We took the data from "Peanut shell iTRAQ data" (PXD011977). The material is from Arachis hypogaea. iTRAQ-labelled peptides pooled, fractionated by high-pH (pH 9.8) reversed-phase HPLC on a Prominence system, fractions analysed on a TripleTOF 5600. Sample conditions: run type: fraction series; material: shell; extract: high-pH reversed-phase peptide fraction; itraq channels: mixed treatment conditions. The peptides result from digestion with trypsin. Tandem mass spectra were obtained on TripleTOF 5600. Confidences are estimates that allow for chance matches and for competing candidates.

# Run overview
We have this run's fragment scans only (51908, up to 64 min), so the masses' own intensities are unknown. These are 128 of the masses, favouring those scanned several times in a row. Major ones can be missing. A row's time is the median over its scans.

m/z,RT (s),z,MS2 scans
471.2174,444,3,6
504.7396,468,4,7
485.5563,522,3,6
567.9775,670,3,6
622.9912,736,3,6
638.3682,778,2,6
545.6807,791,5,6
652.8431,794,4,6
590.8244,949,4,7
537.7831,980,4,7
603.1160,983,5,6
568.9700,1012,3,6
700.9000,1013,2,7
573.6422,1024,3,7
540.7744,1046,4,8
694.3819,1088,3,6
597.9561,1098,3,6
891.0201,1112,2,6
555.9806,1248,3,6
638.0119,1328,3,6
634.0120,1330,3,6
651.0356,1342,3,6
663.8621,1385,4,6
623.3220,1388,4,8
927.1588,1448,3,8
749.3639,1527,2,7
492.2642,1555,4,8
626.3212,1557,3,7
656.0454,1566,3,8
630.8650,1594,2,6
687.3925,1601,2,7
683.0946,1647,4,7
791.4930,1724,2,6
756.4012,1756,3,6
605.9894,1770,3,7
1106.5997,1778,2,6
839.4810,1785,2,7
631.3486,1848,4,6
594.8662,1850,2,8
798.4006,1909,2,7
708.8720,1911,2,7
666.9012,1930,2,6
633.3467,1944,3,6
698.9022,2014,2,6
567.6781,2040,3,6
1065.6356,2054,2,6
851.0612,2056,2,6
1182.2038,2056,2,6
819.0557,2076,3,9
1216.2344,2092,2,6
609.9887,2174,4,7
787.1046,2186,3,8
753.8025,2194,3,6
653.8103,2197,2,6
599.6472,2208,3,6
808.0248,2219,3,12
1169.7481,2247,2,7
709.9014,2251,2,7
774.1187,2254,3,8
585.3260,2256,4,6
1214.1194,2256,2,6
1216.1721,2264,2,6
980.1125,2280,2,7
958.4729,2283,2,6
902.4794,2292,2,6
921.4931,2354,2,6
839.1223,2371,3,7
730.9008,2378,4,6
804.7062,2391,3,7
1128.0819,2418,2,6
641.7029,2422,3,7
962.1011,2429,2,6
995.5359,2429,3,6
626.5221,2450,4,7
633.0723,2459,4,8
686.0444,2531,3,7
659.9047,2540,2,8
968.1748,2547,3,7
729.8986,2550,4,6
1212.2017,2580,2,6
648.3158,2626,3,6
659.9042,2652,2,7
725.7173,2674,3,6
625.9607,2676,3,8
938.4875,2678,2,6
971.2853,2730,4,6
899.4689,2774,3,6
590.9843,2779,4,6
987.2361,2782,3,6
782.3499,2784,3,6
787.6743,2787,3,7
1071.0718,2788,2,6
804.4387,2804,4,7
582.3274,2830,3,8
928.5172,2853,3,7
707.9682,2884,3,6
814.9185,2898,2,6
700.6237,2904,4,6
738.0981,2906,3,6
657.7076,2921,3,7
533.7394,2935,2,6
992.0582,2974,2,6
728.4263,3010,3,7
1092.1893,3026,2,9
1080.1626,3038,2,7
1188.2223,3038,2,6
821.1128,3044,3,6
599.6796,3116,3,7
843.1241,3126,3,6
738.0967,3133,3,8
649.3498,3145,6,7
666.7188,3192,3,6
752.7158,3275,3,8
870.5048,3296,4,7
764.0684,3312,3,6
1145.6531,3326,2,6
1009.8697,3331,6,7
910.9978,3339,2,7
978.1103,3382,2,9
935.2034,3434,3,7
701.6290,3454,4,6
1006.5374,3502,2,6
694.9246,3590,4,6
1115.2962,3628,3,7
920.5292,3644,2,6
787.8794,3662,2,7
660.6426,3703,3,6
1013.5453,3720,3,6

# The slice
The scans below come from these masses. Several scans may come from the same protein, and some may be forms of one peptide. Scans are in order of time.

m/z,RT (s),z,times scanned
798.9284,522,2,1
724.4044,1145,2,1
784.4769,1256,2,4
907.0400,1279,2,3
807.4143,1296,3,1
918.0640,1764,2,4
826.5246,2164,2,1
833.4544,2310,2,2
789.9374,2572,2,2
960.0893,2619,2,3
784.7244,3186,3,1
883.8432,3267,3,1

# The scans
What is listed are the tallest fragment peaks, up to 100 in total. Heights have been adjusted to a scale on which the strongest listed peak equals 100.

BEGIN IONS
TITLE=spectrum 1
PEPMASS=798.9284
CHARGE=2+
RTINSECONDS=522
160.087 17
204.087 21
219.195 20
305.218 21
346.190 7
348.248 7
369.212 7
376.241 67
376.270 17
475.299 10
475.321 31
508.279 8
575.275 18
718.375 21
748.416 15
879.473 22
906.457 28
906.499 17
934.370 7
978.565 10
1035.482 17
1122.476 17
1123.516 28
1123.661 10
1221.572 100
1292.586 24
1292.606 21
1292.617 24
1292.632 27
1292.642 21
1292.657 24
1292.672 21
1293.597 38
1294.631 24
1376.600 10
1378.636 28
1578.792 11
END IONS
Candidate: (itraq8)-AVSEGMVGQTSAR, probability 99%
Source protein: RuvB-like helicase (Ahy_B07g088865, A0A444YFM1)
Fragment assignments: y7 = 718.375; y9 = 906.457; y10 = 1035.482; y12 = 1221.572; b2 = 475.321; b5 = 748.416; a1 = 348.248

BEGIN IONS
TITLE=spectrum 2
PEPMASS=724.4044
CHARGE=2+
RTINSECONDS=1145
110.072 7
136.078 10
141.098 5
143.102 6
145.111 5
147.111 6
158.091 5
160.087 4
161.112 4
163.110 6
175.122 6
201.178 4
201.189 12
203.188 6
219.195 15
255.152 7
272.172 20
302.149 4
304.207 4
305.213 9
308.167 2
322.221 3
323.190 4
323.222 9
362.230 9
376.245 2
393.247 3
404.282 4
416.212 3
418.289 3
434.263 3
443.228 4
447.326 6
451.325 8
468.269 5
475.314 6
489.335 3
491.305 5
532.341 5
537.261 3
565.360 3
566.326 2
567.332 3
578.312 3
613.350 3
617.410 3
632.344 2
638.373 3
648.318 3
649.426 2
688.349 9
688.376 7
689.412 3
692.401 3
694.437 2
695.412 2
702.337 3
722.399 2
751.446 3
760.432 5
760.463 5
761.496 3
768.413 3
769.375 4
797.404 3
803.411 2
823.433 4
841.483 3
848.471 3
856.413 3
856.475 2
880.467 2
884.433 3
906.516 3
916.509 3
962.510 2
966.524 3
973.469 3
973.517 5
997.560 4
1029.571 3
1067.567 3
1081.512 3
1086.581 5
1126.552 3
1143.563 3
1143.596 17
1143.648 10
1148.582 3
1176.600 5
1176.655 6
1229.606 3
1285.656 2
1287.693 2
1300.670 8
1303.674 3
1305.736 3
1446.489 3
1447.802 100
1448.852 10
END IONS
Candidate: (itraq8)-GLGLDSSLEPR, probability 95%
Source protein: RuvB-like helicase (Ahy_B07g088865, A0A444YFM1)
Fragment assignments: y1 = 175.122; y2 = 272.172; y6 = 688.349; y10 = 1086.581; b1 = 362.230; b2 = 475.314; b3 = 532.341; b5 = 760.463; b9 = 1176.655; y1-NH3 = 158.091; b7-H2O = 916.509; b8-H2O = 1029.571; a2 = 447.326; precursor = 1447.802; tag ion = 305.213

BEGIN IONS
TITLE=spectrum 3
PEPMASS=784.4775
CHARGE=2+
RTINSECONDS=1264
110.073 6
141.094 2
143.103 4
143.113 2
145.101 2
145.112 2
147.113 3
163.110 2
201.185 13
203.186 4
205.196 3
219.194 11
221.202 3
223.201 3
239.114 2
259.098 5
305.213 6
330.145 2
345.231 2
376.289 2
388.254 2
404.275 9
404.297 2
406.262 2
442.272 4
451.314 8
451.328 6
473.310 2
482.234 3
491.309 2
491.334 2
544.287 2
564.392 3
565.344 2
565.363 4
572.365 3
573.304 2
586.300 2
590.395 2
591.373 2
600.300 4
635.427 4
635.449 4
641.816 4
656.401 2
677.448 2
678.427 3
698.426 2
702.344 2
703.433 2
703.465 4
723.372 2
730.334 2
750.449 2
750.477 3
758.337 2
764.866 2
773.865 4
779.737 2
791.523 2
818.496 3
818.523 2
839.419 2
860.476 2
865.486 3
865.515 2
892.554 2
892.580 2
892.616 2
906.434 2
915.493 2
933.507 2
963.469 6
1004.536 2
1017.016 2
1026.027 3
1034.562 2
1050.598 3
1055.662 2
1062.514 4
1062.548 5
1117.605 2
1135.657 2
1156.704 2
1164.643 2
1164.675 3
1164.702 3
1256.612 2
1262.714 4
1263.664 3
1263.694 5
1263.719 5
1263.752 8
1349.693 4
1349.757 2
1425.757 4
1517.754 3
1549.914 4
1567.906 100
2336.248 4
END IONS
Candidate: (itraq8)-VDALDGEIK(itraq8), probability 70% / (itraq8)-TLAIDADLK(itraq8), probability 20%
Fragment assignments under the best match: y1 = 451.314; y2 = 564.392; y4 = 750.477; y5 = 865.486; y8 = 1164.643; b1 = 404.275; b4 = 703.433; b7 = 1004.536; b8 = 1117.605; a1 = 376.289; a2 = 491.309; precursor = 1567.906; tag ion = 305.213

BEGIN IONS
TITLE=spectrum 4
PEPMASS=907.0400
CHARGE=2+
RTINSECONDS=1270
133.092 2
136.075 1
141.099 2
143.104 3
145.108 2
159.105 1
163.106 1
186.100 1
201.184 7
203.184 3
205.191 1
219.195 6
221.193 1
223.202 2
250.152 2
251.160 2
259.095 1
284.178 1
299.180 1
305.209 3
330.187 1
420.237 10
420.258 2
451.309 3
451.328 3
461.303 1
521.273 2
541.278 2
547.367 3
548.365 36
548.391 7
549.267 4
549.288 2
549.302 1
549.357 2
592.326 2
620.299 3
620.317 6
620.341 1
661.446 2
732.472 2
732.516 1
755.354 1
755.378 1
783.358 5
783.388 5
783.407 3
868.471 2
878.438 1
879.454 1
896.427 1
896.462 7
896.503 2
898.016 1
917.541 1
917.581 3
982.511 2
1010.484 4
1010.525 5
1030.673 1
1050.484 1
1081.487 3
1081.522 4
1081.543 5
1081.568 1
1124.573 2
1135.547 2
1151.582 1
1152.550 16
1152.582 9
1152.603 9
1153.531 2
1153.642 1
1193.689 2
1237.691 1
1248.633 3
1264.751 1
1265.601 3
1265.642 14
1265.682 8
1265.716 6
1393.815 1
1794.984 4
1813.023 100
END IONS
Candidate: (itraq8)-DEAYLNAAIPK(itraq8), probability 99%
Source protein: threonine--tRNA ligase (Ahy_B05g078269, A0A444Z6Q5)
Fragment assignments: y2 = 548.365; y3 = 661.446; y6 = 917.581; y7 = 1030.673; y9 = 1264.751; y10 = 1393.815; b1 = 420.237; b2 = 549.288; b3 = 620.317; b4 = 783.388; b5 = 896.462; b6 = 1010.525; b7 = 1081.543; b8 = 1152.582; b9 = 1265.682; b8-NH3 = 1135.547; b9-NH3 = 1248.633; a3 = 592.326; a5 = 868.471; a6 = 982.511; precursor-H2O 2+ = 898.016; precursor = 1813.023; Y immonium = 136.075; tag ion = 305.209

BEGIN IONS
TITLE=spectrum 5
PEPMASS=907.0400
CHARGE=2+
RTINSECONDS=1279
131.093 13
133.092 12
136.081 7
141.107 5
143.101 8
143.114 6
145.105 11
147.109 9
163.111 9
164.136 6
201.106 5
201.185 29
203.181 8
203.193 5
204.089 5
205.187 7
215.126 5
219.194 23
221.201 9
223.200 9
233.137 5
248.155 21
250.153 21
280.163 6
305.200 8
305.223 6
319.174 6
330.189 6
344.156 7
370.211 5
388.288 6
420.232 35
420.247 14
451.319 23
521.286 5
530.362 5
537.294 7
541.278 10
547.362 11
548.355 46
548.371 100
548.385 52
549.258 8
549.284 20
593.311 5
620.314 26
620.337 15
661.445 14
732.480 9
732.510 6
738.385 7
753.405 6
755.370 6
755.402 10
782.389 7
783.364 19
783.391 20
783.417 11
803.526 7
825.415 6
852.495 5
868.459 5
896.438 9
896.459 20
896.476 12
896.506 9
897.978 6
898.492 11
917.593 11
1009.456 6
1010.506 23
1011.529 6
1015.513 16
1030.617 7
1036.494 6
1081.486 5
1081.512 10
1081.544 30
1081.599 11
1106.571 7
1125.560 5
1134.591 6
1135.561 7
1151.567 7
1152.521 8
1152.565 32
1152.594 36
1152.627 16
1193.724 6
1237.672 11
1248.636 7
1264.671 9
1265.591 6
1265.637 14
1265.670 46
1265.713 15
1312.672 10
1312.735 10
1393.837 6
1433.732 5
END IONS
The same precursor as scan 4 and at about the same time. The peaks in common include scan 4's b4, b5, b6, b7, b8, b9, y2 and y3.
Candidate: (itraq8)-DEAYLNAAIPK(itraq8), probability 99%
Source protein: threonine--tRNA ligase (Ahy_B05g078269, A0A444Z6Q5)
Fragment assignments: y1 = 451.319; y2 = 548.371; y3 = 661.445; y4 = 732.480; y5 = 803.526; y8 = 1193.724; b1 = 420.232; b2 = 549.284; b3 = 620.314; b4 = 783.391; b5 = 896.459; b6 = 1010.506; b7 = 1081.544; b8 = 1152.594; b9 = 1265.670; y2-H2O = 530.362; b8-H2O = 1134.591; b8-NH3 = 1135.561; b9-NH3 = 1248.636; a2 = 521.286; a9 = 1237.672; precursor-NH3 2+ = 898.492

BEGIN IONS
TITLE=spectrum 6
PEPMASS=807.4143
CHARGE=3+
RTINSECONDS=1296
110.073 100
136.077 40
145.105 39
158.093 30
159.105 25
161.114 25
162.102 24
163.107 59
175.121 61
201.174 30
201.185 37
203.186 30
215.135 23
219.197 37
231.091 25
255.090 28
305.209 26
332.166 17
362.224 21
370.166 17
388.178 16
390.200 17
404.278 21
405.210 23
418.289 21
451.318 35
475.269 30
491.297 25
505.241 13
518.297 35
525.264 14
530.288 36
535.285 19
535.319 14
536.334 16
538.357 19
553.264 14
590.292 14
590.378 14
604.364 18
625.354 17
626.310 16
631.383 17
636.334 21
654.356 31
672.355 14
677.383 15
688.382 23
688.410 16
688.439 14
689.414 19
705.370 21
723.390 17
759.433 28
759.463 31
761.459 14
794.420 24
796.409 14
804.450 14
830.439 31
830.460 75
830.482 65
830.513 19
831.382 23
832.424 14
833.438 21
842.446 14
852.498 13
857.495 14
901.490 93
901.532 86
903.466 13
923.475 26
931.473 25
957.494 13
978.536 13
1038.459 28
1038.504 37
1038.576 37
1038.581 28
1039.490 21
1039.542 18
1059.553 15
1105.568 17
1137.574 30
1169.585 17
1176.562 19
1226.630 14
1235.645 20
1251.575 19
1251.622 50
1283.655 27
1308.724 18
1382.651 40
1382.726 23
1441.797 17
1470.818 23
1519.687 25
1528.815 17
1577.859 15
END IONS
Candidate: (itraq8)-TETSAEDVGGMHAAAGILTER, probability 99%
Source protein: Pyruvate, phosphate dikinase (Ahy_B01g055796, A0A445AX60)
Fragment assignments: y1 = 175.121; y3 = 405.210; y4 = 518.297; y5 = 631.383; y6 = 688.410; y7 = 759.433; y8 = 830.482; y9 = 901.532; y10 = 1038.576; y12 = 1226.630; y13 = 1283.655; y14 = 1382.726; b4 = 723.390; b5 = 794.420; b6 = 923.475; b7 = 1038.504; b8 = 1137.574; b10 = 1251.622; b11 = 1382.651; b12 = 1519.687; b14 2+ = 831.382; y1-NH3 = 158.093; y3-NH3 = 388.178; b4-H2O = 705.370; b9-H2O = 1176.562; H immonium = 110.073

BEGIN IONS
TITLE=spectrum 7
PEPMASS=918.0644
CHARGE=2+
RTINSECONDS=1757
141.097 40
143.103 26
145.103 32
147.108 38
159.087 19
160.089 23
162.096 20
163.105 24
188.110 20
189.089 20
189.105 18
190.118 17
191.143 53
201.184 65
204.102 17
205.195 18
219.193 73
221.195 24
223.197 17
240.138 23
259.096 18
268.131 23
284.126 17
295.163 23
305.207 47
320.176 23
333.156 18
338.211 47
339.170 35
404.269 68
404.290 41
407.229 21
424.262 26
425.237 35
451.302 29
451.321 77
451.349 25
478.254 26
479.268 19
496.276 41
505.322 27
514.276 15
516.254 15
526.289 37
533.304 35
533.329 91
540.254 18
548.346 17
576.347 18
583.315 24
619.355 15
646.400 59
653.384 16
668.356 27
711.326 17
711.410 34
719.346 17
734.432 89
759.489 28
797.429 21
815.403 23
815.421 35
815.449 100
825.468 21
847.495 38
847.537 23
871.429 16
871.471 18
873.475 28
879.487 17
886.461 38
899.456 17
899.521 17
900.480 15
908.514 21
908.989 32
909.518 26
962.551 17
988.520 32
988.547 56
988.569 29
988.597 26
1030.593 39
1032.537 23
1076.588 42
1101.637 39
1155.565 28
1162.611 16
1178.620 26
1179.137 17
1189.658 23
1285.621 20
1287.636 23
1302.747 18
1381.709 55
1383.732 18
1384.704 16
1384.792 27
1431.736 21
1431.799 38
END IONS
Candidate: (itraq8)-VEIINDLPADK(itraq8), probability 99%
Source protein: threonine--tRNA ligase (Ahy_B05g078269, A0A444Z6Q5)
Fragment assignments: y1 = 451.321; y4 = 734.432; y5 2+ = 424.262; y6 = 962.551; y7 = 1076.588; y8 = 1189.658; y9 = 1302.747; y10 = 1431.799; b2 = 533.329; b3 = 646.400; b4 = 759.489; b6 = 988.569; b7 = 1101.637; a2 = 505.322; precursor-NH3 2+ = 909.518; int. PAD = 284.126

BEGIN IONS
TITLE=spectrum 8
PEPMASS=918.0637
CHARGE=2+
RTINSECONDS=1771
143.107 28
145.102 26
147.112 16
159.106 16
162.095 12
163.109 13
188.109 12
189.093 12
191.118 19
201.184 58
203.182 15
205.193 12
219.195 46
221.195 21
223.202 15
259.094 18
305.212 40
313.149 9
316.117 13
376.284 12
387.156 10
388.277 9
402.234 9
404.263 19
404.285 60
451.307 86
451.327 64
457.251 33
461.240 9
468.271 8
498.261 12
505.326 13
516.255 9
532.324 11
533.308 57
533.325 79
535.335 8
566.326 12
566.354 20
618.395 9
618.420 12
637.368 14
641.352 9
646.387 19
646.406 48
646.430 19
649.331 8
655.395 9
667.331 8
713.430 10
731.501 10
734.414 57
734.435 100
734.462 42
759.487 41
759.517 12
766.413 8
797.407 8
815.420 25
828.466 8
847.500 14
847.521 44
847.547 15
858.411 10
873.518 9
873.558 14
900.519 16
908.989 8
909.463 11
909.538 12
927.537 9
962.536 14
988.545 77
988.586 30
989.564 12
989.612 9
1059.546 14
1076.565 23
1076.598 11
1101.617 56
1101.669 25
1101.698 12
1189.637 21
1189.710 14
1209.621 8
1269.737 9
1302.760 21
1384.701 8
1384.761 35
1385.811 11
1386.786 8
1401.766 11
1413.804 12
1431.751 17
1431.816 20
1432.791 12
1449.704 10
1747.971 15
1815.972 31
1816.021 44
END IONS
Same precursor as scan 7 and at about the same time. Shared peaks include that scan's b3, b4, y1, y4, y6, y7, y9 and y10.
Candidate: (itraq8)-VEIINDLPADK(itraq8), probability 99%
Source protein: threonine--tRNA ligase (Ahy_B05g078269, A0A444Z6Q5)
Fragment assignments: y1 = 451.327; y2 = 566.354; y4 = 734.435; y5 = 847.521; y6 = 962.536; y7 = 1076.598; y9 = 1302.760; y10 = 1431.816; b1 = 404.285; b2 = 533.325; b3 = 646.406; b4 = 759.487; b5 = 873.518; b6 = 988.545; b9 = 1269.737; b10 = 1384.761; y7-NH3 = 1059.546; y10-H2O = 1413.804; a1 = 376.284; a2 = 505.326; a3 = 618.420; a4 = 731.501; precursor-NH3 2+ = 909.538; tag ion = 305.212

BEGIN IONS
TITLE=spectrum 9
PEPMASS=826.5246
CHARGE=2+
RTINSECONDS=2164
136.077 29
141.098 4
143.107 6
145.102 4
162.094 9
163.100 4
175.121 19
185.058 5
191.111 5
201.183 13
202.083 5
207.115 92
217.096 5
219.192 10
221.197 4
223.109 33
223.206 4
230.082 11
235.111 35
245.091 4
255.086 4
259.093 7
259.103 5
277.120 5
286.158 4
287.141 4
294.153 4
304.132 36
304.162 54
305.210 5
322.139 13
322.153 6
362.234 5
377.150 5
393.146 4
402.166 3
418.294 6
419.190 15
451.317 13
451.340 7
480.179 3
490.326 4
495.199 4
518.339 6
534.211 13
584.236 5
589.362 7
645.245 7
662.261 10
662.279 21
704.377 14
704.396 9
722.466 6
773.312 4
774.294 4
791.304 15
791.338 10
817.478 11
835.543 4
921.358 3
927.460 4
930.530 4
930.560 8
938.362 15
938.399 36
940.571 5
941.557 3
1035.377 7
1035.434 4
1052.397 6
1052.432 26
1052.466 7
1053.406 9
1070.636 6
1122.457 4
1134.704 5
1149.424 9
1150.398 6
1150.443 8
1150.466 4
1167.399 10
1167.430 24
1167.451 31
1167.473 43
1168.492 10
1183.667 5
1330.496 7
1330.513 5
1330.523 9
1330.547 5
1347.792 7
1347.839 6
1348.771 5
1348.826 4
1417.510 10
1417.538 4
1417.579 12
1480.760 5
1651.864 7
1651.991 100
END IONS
Candidate: (itraq8)-GGVADLIASIK(itraq8), probability 90%
Source protein: Replication factor C subunit 1 (Ahy_A03g015730, A0A445E1D9)
Fragment assignments: y1 = 451.317; y4 = 722.466; y5 = 835.543; y8 = 1134.704; b1 = 362.234; b4 = 589.362; b5 = 704.396; b6 = 817.478; b7 = 930.560; b9-H2O = 1070.636; a3 = 490.326; tag ion = 305.210

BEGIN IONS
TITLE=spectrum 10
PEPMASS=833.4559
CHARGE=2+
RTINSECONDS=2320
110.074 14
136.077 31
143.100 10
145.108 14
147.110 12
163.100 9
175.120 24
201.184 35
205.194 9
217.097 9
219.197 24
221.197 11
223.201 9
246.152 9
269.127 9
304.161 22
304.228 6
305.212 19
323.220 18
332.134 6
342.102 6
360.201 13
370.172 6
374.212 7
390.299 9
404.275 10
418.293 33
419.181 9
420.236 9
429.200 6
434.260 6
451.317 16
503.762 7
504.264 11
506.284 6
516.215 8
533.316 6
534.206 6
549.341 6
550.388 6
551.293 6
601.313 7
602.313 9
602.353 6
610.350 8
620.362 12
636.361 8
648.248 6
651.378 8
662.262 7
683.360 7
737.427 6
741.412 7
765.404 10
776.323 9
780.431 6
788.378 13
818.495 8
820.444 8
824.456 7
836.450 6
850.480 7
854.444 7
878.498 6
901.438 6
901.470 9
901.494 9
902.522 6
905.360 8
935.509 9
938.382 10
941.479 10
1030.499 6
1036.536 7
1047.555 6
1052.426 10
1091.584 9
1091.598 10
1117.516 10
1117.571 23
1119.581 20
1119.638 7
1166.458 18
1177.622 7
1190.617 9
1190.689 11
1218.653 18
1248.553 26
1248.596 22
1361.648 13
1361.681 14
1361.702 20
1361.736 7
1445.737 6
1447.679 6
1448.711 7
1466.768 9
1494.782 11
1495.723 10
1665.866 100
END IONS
Candidate: (itraq8)-LMSEIGEIENAR, probability 99%
Source protein: Uncharacterized protein (Ahy_B03g061991, A0A444ZT03)
Fragment assignments: y1 = 175.120; y2 = 246.152; y3 = 360.201; y5 = 602.313; y7 = 788.378; y8 = 901.470; y9 = 1030.499; y10 = 1117.516; y11 = 1248.596; b1 = 418.293; b2 = 549.341; b3 = 636.361; b4 = 765.404; b5 = 878.498; b6 = 935.509; b8 = 1177.622; a1 = 390.299; precursor = 1665.866; tag ion = 305.212

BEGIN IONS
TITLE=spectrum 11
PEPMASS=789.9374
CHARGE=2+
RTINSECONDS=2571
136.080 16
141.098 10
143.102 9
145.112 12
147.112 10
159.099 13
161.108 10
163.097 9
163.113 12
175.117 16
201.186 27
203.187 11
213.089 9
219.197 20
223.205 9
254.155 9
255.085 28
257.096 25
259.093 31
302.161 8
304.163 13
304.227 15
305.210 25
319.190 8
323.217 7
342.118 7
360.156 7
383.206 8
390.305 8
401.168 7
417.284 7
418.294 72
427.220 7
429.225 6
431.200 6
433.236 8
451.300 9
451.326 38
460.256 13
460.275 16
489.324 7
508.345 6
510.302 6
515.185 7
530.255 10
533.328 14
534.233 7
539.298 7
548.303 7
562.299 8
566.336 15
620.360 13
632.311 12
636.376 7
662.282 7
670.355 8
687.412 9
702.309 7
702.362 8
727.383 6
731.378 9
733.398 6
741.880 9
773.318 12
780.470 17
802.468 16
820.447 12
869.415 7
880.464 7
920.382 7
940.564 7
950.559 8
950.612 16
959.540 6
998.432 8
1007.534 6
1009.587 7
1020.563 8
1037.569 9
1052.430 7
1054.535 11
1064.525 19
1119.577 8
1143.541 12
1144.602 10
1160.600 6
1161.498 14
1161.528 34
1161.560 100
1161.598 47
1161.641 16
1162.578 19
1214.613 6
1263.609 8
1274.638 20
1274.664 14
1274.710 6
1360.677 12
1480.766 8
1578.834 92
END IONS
Candidate: (itraq8)-LPGFEVGDWVR, probability 99%
Source protein: RING-type E3 ubiquitin transferase (Ahy_A10g047014, A0A445B1C0)
Fragment assignments: y1 = 175.117; y3 = 460.256; y5 = 632.311; y6 = 731.378; y9 = 1064.525; y10 = 1161.560; b1 = 418.294; b8 = 1119.577; y10-H2O = 1143.541; a1 = 390.305; tag ion = 305.210

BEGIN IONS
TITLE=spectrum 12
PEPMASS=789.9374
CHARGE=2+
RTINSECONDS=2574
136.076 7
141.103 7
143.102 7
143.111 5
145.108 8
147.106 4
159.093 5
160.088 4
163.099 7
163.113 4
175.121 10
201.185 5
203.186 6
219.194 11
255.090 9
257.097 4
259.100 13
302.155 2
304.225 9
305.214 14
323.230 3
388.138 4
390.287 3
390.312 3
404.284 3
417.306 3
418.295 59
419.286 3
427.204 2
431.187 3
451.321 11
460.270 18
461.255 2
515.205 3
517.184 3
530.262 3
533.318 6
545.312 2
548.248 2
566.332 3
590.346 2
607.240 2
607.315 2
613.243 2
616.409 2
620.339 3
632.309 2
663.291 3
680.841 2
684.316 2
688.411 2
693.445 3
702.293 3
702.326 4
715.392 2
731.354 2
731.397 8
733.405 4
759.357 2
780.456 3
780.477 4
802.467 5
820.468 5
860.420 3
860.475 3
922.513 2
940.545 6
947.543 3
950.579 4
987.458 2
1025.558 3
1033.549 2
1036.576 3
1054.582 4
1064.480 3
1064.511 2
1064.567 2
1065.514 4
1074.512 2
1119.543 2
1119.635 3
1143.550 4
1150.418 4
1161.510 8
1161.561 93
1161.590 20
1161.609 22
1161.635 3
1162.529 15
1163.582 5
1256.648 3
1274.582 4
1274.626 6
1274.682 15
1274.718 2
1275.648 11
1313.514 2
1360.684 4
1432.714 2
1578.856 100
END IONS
Same precursor as scan 11 and at about the same time. Recurring here: scan 11's b1, y1, y5, y9 and y10.
Candidate: (itraq8)-LPGFEVGDWVR, probability 99%
Source protein: RING-type E3 ubiquitin transferase (Ahy_A10g047014, A0A445B1C0)
Fragment assignments: y1 = 175.121; y3 = 460.270; y5 = 632.309; y7 = 860.420; y9 = 1064.511; y10 = 1161.561; b1 = 418.295; b6 = 947.543; y10-H2O = 1143.550; precursor = 1578.856; int. PGFE = 431.187; int. PGFEV = 530.262; W immonium = 159.093; tag ion = 305.214

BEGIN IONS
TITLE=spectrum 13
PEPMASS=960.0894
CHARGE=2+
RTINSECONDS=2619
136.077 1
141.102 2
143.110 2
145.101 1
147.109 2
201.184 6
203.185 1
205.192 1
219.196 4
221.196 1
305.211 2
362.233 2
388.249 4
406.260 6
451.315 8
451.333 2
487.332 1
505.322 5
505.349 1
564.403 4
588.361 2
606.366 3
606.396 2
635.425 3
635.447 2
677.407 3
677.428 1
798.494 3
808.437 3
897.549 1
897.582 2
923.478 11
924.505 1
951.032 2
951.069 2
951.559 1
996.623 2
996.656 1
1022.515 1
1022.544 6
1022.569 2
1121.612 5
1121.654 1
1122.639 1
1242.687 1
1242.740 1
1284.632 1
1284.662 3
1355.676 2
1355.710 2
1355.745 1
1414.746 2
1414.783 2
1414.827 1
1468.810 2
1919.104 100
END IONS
Candidate: (itraq8)-TVTAM(ox)VVVYALK(itraq8), probability 75%
Fragment assignments: y1 = 451.315; y2 = 564.403; y3 = 635.447; y4 = 798.494; y5 = 897.582; y6 = 996.623; y8 = 1242.740; y10 = 1414.827; b1 = 406.260; b2 = 505.322; b3 = 606.366; b4 = 677.407; b7 = 1022.569; b8 = 1121.654; b10 = 1355.745; b11 = 1468.810; b3-H2O = 588.361; precursor-H2O 2+ = 951.069; precursor-NH3 2+ = 951.559; Y immonium = 136.077; tag ion = 305.211

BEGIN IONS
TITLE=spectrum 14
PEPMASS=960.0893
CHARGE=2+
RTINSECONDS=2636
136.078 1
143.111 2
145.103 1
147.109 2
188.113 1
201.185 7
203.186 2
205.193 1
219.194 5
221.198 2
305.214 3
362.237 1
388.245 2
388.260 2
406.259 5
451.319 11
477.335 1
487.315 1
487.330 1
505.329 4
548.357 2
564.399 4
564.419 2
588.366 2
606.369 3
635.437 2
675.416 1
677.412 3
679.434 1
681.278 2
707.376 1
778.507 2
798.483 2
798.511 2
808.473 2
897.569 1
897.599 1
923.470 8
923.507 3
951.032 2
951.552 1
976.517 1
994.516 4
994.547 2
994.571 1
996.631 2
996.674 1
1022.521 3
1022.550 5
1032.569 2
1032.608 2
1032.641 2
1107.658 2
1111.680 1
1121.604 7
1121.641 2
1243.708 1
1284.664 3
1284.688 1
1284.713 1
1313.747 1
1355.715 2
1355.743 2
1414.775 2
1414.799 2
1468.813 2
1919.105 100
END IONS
Candidate: (itraq8)-TVTAM(ox)VVVYALK(itraq8), probability 75%
Fragment assignments: y1 = 451.319; y2 = 564.399; y3 = 635.437; y4 = 798.511; y5 = 897.569; y6 = 996.631; y7 2+ = 548.357; b1 = 406.259; b2 = 505.329; b3 = 606.369; b4 = 677.412; b6 = 923.507; b8 = 1121.641; b9 = 1284.713; b10 = 1355.743; b11 = 1468.813; b2-H2O = 487.315; b3-H2O = 588.366; a2 = 477.335; precursor-NH3 2+ = 951.552; Y immonium = 136.078; tag ion = 305.214

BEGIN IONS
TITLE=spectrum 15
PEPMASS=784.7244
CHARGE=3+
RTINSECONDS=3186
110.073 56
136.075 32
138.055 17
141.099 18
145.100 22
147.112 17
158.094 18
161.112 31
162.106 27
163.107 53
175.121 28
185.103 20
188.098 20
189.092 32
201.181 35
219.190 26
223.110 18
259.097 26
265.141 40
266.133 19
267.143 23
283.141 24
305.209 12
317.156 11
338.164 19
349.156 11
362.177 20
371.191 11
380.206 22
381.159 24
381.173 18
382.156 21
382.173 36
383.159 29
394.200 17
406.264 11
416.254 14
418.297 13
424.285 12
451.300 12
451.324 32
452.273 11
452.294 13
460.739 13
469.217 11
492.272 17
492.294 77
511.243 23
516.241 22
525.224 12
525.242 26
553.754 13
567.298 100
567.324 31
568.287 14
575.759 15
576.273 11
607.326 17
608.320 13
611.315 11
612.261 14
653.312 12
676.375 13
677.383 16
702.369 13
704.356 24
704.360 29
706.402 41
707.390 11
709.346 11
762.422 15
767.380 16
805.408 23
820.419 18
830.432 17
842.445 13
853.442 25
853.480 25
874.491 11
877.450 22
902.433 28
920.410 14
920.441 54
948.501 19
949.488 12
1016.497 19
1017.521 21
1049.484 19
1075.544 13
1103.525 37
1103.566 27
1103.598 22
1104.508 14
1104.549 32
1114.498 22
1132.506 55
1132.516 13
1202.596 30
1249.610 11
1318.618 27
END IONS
Candidate: (itraq8)-FDHTDETVSYFVDFLGR, probability 99%
Source protein: Pentacotripeptide-repeat region of PRORP domain-containing protein (Ahy_B01g056605, A0A445AZ87)
Fragment assignments: y1 = 175.121; y4 = 492.294; y5 = 607.326; y6 = 706.402; y7 = 853.442; y9 = 1103.566; b1 = 452.273; b2 = 567.298; b3 = 704.360; b4 = 805.408; b5 = 920.441; b6 = 1049.484; b6 2+ = 525.242; b7 2+ = 575.759; b8 = 1249.610; y1-NH3 = 158.094; b4-H2O 2+ = 394.200; b5-H2O = 902.433; b6-H2O 2+ = 516.241; b7-H2O = 1132.516; b9-H2O = 1318.618; a1 = 424.285; a3 = 676.375; H immonium = 110.073; Y immonium = 136.075

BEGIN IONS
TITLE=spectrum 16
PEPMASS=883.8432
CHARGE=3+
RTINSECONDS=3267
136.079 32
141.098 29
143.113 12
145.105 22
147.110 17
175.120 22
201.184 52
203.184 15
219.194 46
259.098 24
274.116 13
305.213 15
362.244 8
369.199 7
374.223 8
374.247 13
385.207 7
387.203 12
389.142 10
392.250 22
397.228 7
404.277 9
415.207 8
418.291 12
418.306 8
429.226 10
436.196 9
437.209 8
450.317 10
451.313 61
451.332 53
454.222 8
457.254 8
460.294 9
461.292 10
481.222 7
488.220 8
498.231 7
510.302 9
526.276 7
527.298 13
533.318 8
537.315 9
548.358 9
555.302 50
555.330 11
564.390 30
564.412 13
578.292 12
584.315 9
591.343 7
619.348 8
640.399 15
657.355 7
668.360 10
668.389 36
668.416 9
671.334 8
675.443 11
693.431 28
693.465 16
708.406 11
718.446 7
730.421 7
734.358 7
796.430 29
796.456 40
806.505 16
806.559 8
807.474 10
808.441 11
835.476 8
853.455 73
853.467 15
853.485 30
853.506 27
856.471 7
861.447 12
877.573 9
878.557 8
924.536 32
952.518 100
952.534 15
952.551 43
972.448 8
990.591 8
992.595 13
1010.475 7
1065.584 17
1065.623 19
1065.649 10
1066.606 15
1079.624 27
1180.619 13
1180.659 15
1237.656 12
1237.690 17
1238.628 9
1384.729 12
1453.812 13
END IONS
Candidate: (itraq8)-SYLQGVIDGFSVSDALEIK(itraq8), probability 99%
Source protein: Adenylosuccinate lyase (Ahy_B08g091009, A0A444Y1C4)
Fragment assignments: y1 = 451.313; y2 = 564.412; y3 = 693.431; y5 = 877.573; y6 = 992.595; y7 = 1079.624; b1 = 392.250; b2 = 555.302; b3 = 668.389; b4 = 796.456; b5 = 853.467; b6 = 952.534; b7 = 1065.623; b8 = 1180.659; b9 = 1237.690; b10 = 1384.729; y3-H2O = 675.443; b5-H2O = 835.476; a3 = 640.399; int. GVID = 385.207; tag ion = 305.213

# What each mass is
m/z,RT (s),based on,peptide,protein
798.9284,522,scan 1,(itraq8)-AVSEGMVGQTSAR,RuvB-like helicase (A0A444YFM1)
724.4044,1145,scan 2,(itraq8)-GLGLDSSLEPR,RuvB-like helicase (A0A444YFM1)
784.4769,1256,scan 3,(itraq8)-VDALDGEIK(itraq8) (uncertain),-
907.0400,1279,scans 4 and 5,(itraq8)-DEAYLNAAIPK(itraq8),threonine--tRNA ligase (A0A444Z6Q5)
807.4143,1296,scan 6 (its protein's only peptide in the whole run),(itraq8)-TETSAEDVGGMHAAAGILTER,"Pyruvate, phosphate dikinase (A0A445AX60) (rests on one peptide)"
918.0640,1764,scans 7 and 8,(itraq8)-VEIINDLPADK(itraq8),threonine--tRNA ligase (A0A444Z6Q5)
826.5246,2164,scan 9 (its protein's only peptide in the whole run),(itraq8)-GGVADLIASIK(itraq8),Replication factor C subunit 1 (A0A445E1D9) (rests on one peptide)
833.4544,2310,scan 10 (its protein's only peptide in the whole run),(itraq8)-LMSEIGEIENAR,Uncharacterized protein (A0A444ZT03) (rests on one peptide)
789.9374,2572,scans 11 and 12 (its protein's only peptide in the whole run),(itraq8)-LPGFEVGDWVR,RING-type E3 ubiquitin transferase (A0A445B1C0) (rests on one peptide)
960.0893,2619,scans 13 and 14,(itraq8)-TVTAM(ox)VVVYALK(itraq8) (uncertain),-
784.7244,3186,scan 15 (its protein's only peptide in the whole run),(itraq8)-FDHTDETVSYFVDFLGR,Pentacotripeptide-repeat region of PRORP domain-containing protein (A0A445AZ87) (rests on one peptide)
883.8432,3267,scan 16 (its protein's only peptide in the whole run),(itraq8)-SYLQGVIDGFSVSDALEIK(itraq8),Adenylosuccinate lyase (A0A444Y1C4) (rests on one peptide)

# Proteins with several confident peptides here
- Scans 1 and 2: 2 peptides of RuvB-like helicase (Ahy_B07g088865, A0A444YFM1). These scans cover residues 26-49 of its 465 residues.
- Scans 4, 5, 7 and 8: 2 peptides of threonine--tRNA ligase (Ahy_B05g078269, A0A444Z6Q5). These scans cover residues 44-54 and 234-244 of its 712 residues.